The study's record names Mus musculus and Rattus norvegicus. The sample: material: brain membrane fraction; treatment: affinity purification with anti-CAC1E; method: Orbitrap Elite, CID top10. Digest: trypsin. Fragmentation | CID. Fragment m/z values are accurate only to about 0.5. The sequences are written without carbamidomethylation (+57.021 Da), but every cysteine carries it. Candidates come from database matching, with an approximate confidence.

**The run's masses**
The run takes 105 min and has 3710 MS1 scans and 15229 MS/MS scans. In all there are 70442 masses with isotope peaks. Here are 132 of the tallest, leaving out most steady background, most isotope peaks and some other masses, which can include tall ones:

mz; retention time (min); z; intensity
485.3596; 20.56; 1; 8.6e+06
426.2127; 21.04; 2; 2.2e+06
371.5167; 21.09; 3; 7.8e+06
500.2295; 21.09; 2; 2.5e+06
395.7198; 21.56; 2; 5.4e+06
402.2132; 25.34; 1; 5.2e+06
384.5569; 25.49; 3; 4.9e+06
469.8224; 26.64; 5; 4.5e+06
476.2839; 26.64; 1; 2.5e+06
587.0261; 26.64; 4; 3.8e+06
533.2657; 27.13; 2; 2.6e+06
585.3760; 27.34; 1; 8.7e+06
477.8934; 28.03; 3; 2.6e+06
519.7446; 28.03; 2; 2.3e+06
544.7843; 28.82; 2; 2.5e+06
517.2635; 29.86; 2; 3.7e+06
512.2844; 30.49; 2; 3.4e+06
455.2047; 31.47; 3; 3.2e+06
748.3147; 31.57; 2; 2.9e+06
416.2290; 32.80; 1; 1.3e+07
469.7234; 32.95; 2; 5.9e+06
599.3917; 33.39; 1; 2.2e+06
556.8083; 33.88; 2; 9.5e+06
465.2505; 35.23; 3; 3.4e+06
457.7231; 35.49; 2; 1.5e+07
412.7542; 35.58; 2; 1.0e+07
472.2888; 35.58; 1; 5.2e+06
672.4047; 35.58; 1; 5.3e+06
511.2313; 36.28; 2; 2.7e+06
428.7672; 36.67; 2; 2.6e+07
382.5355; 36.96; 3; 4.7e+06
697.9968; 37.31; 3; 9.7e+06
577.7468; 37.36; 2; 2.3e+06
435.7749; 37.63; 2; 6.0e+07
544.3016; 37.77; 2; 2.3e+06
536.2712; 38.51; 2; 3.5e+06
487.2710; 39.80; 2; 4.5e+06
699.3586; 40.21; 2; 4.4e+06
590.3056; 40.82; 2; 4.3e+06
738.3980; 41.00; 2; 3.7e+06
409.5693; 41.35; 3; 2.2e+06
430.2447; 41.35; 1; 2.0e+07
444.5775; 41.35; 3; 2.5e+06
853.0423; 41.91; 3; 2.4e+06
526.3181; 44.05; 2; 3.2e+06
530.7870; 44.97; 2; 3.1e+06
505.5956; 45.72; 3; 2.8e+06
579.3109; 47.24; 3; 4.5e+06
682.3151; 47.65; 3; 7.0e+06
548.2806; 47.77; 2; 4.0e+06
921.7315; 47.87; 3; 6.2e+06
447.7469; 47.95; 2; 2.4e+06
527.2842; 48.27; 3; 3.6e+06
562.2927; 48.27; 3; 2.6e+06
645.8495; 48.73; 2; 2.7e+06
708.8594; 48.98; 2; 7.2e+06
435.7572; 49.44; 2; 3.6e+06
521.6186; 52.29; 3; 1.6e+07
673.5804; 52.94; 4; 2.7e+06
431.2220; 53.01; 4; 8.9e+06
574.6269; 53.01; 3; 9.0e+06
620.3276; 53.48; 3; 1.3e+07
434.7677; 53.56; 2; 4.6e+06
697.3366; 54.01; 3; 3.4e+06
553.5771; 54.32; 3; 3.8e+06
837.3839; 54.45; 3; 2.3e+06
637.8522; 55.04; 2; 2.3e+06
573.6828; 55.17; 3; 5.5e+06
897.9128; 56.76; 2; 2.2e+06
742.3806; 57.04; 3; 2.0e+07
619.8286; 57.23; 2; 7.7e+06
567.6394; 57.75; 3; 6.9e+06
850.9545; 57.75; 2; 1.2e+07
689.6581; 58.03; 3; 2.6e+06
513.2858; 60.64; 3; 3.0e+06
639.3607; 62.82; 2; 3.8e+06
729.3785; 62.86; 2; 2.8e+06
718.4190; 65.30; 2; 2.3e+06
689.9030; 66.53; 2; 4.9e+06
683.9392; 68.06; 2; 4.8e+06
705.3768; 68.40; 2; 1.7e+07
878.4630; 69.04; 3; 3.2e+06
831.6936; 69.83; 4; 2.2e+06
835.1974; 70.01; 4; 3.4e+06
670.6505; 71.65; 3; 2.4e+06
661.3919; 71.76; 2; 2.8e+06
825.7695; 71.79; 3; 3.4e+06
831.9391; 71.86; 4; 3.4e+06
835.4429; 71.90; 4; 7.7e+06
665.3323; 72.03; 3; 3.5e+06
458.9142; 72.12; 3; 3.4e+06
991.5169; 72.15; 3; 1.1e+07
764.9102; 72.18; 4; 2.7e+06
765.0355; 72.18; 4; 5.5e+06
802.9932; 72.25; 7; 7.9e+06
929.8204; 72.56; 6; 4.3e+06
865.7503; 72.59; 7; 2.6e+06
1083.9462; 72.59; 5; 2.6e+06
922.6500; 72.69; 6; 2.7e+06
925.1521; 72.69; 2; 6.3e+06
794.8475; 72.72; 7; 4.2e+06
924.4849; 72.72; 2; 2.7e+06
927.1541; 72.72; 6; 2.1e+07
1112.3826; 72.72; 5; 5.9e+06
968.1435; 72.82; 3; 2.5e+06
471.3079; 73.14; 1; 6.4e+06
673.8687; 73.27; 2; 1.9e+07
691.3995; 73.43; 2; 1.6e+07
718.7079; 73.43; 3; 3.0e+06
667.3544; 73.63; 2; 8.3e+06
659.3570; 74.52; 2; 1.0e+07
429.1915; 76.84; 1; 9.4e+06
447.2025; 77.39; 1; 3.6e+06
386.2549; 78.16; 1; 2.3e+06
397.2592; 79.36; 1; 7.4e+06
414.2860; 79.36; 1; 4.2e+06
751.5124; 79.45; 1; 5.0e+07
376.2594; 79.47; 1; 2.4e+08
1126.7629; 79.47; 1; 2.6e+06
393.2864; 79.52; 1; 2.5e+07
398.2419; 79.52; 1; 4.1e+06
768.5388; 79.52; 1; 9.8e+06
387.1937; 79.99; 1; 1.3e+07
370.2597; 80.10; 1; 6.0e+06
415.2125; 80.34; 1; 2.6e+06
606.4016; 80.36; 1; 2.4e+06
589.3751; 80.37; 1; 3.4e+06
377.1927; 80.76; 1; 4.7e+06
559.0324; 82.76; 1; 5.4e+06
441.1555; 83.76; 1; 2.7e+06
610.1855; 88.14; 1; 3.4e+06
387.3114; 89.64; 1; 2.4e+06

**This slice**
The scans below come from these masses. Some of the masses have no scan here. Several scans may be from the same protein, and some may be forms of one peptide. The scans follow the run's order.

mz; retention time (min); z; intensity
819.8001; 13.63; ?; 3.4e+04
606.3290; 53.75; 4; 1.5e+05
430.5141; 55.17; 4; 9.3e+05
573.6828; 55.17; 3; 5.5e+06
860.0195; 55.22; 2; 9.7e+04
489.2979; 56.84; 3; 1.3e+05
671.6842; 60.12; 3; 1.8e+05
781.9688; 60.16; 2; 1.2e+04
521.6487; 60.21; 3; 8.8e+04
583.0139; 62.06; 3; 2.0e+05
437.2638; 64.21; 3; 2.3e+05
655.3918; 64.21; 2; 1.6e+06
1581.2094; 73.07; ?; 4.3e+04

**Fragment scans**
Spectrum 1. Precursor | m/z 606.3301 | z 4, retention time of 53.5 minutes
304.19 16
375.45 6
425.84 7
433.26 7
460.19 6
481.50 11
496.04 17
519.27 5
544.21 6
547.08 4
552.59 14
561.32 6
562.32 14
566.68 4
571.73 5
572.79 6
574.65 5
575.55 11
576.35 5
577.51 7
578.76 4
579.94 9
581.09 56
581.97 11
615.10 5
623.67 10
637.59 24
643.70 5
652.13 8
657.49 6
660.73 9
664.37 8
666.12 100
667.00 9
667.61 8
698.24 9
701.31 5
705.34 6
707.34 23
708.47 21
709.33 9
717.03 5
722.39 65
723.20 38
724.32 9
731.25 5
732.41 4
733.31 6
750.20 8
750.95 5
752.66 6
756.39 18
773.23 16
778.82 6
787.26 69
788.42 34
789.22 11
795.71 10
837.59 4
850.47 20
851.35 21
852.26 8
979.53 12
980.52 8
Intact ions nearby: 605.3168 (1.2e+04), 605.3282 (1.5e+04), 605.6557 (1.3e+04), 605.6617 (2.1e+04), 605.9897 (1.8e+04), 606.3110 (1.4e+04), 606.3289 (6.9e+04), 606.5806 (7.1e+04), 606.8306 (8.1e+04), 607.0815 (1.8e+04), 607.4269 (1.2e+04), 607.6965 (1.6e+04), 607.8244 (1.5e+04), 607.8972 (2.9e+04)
Peak labels:
* 304.19 = y2
* 433.26 = y3
* 496.04 = b9++
* 552.59 = b10++
* 562.32 = y4
* 575.55 = y9++
* 581.09 = b11++
* 637.59 = b12++
* 660.73 = y11++
* 666.12 = b13++
* 705.34 = y5-NH3
* 707.34 = b19+++
* 717.03 = y12++
* 722.39 = y5
* 723.20 = y5 M+1
* 752.66 = y13++
* 756.39 = y20+++
* 787.26 = b15++
* 837.59 = y15++
* 850.47 = y6
* 851.35 = b16++
* 979.53 = y7
* 980.52 = y7 M+1
Match: RPRPIEGLALGLGLEKCEEER (prob. 0.99)

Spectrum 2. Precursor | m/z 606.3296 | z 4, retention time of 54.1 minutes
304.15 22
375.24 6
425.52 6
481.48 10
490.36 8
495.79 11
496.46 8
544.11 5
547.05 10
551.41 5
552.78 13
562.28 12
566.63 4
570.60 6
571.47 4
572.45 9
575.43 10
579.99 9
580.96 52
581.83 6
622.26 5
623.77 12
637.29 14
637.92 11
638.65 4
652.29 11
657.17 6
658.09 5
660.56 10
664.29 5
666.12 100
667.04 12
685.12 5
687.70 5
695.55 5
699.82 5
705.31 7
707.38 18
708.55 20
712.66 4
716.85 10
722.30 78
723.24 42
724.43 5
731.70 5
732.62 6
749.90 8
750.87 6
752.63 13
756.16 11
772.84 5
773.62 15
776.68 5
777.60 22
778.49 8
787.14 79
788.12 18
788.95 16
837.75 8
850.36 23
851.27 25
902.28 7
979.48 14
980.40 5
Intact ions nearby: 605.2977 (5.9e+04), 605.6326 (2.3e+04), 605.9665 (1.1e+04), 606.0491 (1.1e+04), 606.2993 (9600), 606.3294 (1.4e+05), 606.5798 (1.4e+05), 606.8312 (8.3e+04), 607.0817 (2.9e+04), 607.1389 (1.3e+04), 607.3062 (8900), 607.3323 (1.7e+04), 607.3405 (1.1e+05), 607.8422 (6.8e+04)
The same precursor as scan 1. Recurring here: that scan's y5, y6, y7, y9++, y11++, y12++, y13++ and y20+++.
Peak labels:
* 304.15 = y2
* 375.24 = b6++
* 495.79 = b9++
* 562.28 = y4
* 575.43 = y9++
* 580.96 = b11++
* 637.29 = b12++
* 660.56 = y11++
* 666.12 = b13++
* 705.31 = y5-NH3
* 707.38 = b19+++
* 716.85 = y12++
* 722.30 = y5
* 723.24 = y5 M+1
* 752.63 = y13++
* 756.16 = y20+++
* 787.14 = b15++
* 850.36 = y6
* 851.27 = b16++
* 979.48 = y7
* 980.40 = y7 M+1
Match: RPRPIEGLALGLGLEKCEEER (prob. 0.99)

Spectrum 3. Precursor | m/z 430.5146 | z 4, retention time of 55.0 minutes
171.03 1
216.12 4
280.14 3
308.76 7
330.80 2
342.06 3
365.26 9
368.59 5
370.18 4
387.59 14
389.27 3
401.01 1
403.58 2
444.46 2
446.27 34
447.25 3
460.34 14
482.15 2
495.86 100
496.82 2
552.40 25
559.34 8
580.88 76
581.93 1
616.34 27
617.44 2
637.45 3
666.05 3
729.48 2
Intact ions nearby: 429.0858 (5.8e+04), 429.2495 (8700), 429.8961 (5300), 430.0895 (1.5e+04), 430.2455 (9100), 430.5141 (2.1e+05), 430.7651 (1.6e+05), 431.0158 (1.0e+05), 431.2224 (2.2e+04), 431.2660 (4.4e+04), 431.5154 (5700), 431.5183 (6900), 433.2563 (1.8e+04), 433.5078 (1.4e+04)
Compared with scan 2, this peptide measures about 703.26 Da lighter. The peaks in common include scan 2's b9++, b11++, b12++ and b13++. Moved by the same mass, divided by the ion's charge: that scan's y11++ to 308.76 (y6++ here), y12++ to 365.26 (y7++ here).
Peak labels:
* 280.14 = y5++
* 308.76 = y6++
* 365.26 = y7++
* 387.59 = b11+++
* 389.27 = y3
* 446.27 = y4
* 447.25 = y4 M+1
* 460.34 = b8++
* 495.86 = b9++
* 552.40 = b10++
* 559.34 = y5
* 580.88 = b11++
* 616.34 = y6
* 617.44 = y6 M+1
* 637.45 = b12++
* 666.05 = b13++
* 729.48 = y7
Match: RPRPIEGLALGLGLEK (prob. 0.99)

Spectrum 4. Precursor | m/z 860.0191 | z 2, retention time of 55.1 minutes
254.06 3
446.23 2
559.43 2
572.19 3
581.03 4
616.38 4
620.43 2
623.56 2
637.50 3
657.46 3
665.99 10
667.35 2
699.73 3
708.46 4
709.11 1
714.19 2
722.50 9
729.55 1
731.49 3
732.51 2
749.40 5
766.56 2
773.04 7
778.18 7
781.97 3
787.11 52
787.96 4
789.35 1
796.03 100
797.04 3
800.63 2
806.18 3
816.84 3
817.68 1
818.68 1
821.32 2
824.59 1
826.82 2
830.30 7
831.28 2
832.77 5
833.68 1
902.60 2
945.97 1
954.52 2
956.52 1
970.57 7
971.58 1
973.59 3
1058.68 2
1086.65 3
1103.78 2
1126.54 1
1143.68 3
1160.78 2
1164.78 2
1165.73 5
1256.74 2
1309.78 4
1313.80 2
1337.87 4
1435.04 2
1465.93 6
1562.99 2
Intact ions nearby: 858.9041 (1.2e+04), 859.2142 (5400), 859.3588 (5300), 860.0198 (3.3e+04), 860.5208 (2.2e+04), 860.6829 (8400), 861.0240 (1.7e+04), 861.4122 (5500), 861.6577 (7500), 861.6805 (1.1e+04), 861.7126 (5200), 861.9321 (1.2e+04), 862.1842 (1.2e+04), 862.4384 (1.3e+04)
The same neutral mass as scan 3, at another charge and at about the same time. Shared peaks include scan 3's b13++, y4 and y6.
Peak labels:
* 254.06 = b2
* 446.23 = y4
* 616.38 = y6
* 665.99 = b13++
* 722.50 = b14++
* 731.49 = b6-H2O
* 749.40 = b6
* 773.04 = y15-H2O++
* 781.97 = y15++
* 787.11 = b15++
* 970.57 = y10
* 971.58 = y10 M+1
* 973.59 = b9-NH3
* 1086.65 = b10-NH3
* 1143.68 = b11-NH3
* 1160.78 = b11
* 1256.74 = b12-NH3
* 1309.78 = y13
* 1465.93 = y14
* 1562.99 = y15
Match: RPRPIEGLALGLGLEK (prob. 0.99)

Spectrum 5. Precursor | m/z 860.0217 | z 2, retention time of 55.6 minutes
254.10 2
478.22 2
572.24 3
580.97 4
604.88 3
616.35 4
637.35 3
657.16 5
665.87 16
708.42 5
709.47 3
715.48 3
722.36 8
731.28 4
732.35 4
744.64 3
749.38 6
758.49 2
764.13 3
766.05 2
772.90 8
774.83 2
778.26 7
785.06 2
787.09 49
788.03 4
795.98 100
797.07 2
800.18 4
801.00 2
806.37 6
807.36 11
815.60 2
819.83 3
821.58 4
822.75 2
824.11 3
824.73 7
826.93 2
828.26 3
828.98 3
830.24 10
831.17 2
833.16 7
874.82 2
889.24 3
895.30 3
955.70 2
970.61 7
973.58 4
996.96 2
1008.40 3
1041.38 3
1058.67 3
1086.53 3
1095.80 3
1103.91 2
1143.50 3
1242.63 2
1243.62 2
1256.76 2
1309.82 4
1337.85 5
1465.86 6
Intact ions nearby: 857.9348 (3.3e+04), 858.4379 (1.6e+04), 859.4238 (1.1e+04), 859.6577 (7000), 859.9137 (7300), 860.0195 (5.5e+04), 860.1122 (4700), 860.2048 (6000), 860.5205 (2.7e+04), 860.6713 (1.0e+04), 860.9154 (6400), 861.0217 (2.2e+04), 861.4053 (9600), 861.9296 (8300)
The same precursor as scan 4. The peaks in common include scan 4's b6, b13++, b14++, b15++, y6, y10, y13 and y14.
Peak labels:
* 254.10 = b2
* 616.35 = y6
* 665.87 = b13++
* 722.36 = b14++
* 749.38 = b6
* 772.90 = y15-H2O++
* 787.09 = b15++
* 806.37 = b7
* 970.61 = y10
* 973.58 = b9-NH3
* 1256.76 = b12-NH3
* 1309.82 = y13
* 1465.86 = y14
Match: RPRPIEGLALGLGLEK (prob. 0.99)

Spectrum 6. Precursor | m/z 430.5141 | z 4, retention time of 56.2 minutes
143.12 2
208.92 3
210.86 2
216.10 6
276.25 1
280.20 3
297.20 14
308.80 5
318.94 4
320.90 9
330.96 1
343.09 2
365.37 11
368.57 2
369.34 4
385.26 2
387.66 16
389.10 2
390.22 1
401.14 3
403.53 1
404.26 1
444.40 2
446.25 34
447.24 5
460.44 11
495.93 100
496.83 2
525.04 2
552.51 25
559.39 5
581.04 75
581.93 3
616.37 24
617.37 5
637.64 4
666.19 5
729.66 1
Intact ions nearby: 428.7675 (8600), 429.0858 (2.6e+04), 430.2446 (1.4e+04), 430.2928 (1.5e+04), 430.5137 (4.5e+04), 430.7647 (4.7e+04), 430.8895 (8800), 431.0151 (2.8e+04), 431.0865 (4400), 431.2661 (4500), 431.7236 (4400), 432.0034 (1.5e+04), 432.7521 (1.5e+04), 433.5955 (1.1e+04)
The same precursor as scan 3. The peaks in common include that scan's b13++, y3, y4, y5, y5++, y6, y6++ and y7++.
Peak labels:
* 280.20 = y5++
* 308.80 = y6++
* 365.37 = y7++
* 387.66 = b11+++
* 389.10 = y3
* 446.25 = y4
* 447.24 = y4 M+1
* 460.44 = b8++
* 495.93 = b9++
* 552.51 = b10++
* 559.39 = y5
* 581.04 = b11++
* 616.37 = y6
* 617.37 = y6 M+1
* 637.64 = b12++
* 666.19 = b13++
Match: RPRPIEGLALGLGLEK (prob. 0.99)

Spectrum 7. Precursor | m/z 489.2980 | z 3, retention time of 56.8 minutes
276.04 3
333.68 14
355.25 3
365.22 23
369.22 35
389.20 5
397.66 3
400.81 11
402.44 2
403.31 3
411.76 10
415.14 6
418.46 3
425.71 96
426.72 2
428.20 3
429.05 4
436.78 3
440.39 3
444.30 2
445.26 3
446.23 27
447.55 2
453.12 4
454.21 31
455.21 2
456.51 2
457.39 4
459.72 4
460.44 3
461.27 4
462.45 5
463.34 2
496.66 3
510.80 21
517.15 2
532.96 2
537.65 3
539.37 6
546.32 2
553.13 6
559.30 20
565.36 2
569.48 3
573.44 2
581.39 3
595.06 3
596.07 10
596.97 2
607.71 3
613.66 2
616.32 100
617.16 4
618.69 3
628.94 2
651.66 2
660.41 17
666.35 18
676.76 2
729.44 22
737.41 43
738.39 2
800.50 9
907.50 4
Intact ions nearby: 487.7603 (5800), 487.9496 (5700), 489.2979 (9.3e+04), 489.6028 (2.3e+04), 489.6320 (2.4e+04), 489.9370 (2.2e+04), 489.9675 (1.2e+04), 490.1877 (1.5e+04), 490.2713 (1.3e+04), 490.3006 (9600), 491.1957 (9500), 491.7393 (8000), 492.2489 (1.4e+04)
Against scan 4, the neutral mass is about 253.15 Da lighter. The peaks in common include scan 4's y4 and y6. Shifted by that mass, divided by the ion's charge: that scan's b11 to 907.50 (b9 here), b14++ to 596.07 (b12++ here), b15++ to 660.41 (b13++ here).
Peak labels:
* 276.04 = y2
* 333.68 = b6++
* 365.22 = y7++
* 369.22 = b7++
* 389.20 = y3
* 400.81 = y8++
* 425.71 = b8++
* 428.20 = y4-H2O
* 446.23 = y4
* 454.21 = b9++
* 457.39 = y9++
* 510.80 = b10++
* 559.30 = y5
* 596.07 = b12++
* 616.32 = y6
* 617.16 = y6 M+1
* 660.41 = b13++
* 666.35 = b6
* 729.44 = y7
* 737.41 = b7
* 738.39 = b7 M+1
* 800.50 = y8
* 907.50 = b9
Match: RPIEGLALGLGLEK (prob. 0.99)

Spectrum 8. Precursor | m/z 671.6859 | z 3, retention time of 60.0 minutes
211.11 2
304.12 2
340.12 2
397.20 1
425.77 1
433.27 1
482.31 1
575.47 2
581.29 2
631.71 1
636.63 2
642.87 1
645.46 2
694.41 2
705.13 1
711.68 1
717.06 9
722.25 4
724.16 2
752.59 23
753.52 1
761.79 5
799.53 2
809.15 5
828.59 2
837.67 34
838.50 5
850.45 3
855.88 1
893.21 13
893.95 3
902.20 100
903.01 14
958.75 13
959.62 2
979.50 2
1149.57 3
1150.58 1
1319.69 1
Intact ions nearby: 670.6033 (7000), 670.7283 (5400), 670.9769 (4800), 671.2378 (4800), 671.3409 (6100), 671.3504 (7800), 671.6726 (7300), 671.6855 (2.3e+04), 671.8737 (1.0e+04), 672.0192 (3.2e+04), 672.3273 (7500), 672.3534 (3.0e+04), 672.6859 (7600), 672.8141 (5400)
Compared with scan 2, this peptide measures about 409.25 Da lighter. Recurring here: scan 2's y2, y5, y6, y7, y9++, y12++ and y13++.
Peak labels:
* 211.11 = b2
* 304.12 = y2
* 340.12 = b3
* 397.20 = b4
* 575.47 = y9++
* 581.29 = b6
* 694.41 = b7
* 717.06 = y12++
* 722.25 = y5
* 752.59 = y13++
* 809.15 = y14++
* 828.59 = y15-H2O++
* 837.67 = y15++
* 850.45 = y6
* 893.21 = y16-H2O++
* 902.20 = y16++
* 958.75 = y17++
* 979.50 = y7
* 1149.57 = y9
* 1150.58 = y9 M+1
* 1319.69 = y11
Match: PIEGLALGLGLEKCEEER (prob. 0.99)

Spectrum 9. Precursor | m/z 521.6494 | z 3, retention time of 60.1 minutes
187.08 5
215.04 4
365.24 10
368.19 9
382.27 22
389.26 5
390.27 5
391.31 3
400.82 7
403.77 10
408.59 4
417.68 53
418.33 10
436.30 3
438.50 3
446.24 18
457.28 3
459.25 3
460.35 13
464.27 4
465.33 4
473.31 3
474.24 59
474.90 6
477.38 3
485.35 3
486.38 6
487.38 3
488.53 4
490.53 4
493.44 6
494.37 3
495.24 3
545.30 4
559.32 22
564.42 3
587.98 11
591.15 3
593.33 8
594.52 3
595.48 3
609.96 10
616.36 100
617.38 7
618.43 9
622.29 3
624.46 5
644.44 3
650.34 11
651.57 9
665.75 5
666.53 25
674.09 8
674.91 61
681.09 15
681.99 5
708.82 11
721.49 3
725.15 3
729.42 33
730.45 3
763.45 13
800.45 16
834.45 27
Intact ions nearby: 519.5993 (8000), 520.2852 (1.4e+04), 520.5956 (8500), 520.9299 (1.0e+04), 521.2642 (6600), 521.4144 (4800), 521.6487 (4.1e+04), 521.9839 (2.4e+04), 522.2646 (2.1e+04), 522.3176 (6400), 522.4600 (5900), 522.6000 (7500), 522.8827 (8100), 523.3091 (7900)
Relative to scan 7, the neutral mass is about 97.05 Da heavier. The peaks in common include scan 7's y4, y5, y6, y7, y7++, y8, y8++ and y9++. Shifted by that mass, divided by the ion's charge: that scan's b6 to 763.45 (b7 here), b6++ to 382.27 (b7++ here), b7 to 834.45 (b8 here), b7++ to 417.68 (b8++ here), b8++ to 474.24 (b9++ here).
Peak labels:
* 365.24 = y7++
* 382.27 = b7++
* 389.26 = y3
* 400.82 = y8++
* 417.68 = b8++
* 446.24 = y4
* 457.28 = y9++
* 464.27 = b4
* 474.24 = b9++
* 559.32 = y5
* 587.98 = b12++
* 593.33 = b5
* 594.52 = b5 M+1
* 616.36 = y6
* 617.38 = y6 M+1
* 644.44 = b13++
* 650.34 = b6
* 708.82 = b14++
* 729.42 = y7
* 730.45 = y7 M+1
* 763.45 = b7
* 800.45 = y8
* 834.45 = b8
Match: PRPIEGLALGLGLEK (prob. 0.99)

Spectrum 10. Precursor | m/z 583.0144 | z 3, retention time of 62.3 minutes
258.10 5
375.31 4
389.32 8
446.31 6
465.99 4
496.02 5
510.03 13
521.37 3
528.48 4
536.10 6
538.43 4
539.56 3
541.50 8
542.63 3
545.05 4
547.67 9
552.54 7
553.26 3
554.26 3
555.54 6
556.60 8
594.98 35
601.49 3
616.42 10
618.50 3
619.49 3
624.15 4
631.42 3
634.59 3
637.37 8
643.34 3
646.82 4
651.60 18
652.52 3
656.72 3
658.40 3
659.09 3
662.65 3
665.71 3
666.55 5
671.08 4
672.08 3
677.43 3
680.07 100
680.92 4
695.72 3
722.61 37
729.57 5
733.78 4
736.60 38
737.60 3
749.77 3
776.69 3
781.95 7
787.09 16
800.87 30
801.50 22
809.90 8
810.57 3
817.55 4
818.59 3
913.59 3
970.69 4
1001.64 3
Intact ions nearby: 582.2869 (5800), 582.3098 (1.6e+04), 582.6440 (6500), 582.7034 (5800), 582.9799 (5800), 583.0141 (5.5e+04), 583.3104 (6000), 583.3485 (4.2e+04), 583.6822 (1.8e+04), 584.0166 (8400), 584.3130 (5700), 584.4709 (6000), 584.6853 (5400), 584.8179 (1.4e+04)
Relative to scan 3, the neutral mass is about 27.99 Da heavier. Shared peaks include scan 3's y3, y4, y6 and y7. Moved by the same mass, divided by the ion's charge: scan 3's b9++ to 510.03, b11++ to 594.98, b12++ to 651.60, b13++ to 680.07.
Peak labels:
* 389.32 = y3
* 446.31 = y4
* 510.03 = b9++
* 594.98 = b11++
* 616.42 = y6
* 631.42 = b5-NH3
* 651.60 = b12++
* 680.07 = b13++
* 729.57 = y7
* 736.60 = b14++
* 800.87 = b15++
* 913.59 = y9
* 970.69 = y10
Match: [Formyl]-RPRPIEGLALGLGLEK (prob. 0.80)

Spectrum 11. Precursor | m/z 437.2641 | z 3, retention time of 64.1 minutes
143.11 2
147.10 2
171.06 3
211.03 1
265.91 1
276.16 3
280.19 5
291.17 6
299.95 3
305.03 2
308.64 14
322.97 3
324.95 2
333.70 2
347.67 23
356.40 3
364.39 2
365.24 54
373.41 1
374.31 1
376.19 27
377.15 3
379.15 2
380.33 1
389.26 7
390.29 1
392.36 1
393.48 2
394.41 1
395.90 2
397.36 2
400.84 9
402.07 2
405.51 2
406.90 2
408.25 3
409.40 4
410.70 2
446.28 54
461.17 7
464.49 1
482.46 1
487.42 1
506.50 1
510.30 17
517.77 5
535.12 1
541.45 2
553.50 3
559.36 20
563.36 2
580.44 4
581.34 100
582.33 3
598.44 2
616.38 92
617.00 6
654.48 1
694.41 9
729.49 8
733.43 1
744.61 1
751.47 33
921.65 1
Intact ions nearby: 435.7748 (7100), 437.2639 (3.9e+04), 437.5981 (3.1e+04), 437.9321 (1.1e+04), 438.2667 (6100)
Against scan 7, the neutral mass is about 156.10 Da lighter. Shared peaks include scan 7's y2, y3, y4, y5, y6, y7, y7++ and y8++. Shifted by that mass, divided by the ion's charge: that scan's b6 to 510.30 (b5 here), b7 to 581.34 (b6 here), b7++ to 291.17 (b6++ here), b8++ to 347.67 (b7++ here), b9 to 751.47 (b8 here).
Peak labels:
* 276.16 = y2
* 280.19 = y5++
* 291.17 = b6++
* 308.64 = y6++
* 347.67 = b7++
* 356.40 = y7-H2O++
* 365.24 = y7++
* 376.19 = b8++
* 389.26 = y3
* 390.29 = y3 M+1
* 400.84 = y8++
* 446.28 = y4
* 510.30 = b5
* 517.77 = b11++
* 559.36 = y5
* 563.36 = b6-H2O
* 581.34 = b6
* 616.38 = y6
* 694.41 = b7
* 729.49 = y7
* 751.47 = b8
Match: PIEGLALGLGLEK (prob. 0.99)

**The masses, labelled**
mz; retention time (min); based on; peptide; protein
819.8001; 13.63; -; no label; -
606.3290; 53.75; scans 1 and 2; RPRPIEGLALGLGLEKCEEER; Cacna1e
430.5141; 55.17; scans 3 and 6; RPRPIEGLALGLGLEK; Cacna1e
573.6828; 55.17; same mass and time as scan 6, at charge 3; RPRPIEGLALGLGLEK; Cacna1e
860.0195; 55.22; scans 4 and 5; RPRPIEGLALGLGLEK; Cacna1e
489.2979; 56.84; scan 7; RPIEGLALGLGLEK; Cacna1e
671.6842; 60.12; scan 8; PIEGLALGLGLEKCEEER; Cacna1e
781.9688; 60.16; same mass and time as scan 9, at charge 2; PRPIEGLALGLGLEK; Cacna1e
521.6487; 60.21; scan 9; PRPIEGLALGLGLEK; Cacna1e
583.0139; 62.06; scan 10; [Formyl]-RPRPIEGLALGLGLEK (uncertain); Cacna1e, if the peptide is right
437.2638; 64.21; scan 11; PIEGLALGLGLEK; Cacna1e
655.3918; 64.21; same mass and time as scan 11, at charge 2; PIEGLALGLGLEK; Cacna1e
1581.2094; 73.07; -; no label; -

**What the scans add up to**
- Scans 1, 2, 3, 4, 5, 6, 7, 8, 9 and 11: 6 peptides of Voltage-dependent R-type calcium channel subunit alpha-1E (Cacna1e, Q61290, Mus musculus). These scans cover residues 830-850 of its 2272 residues. Scan 10 may belong here too.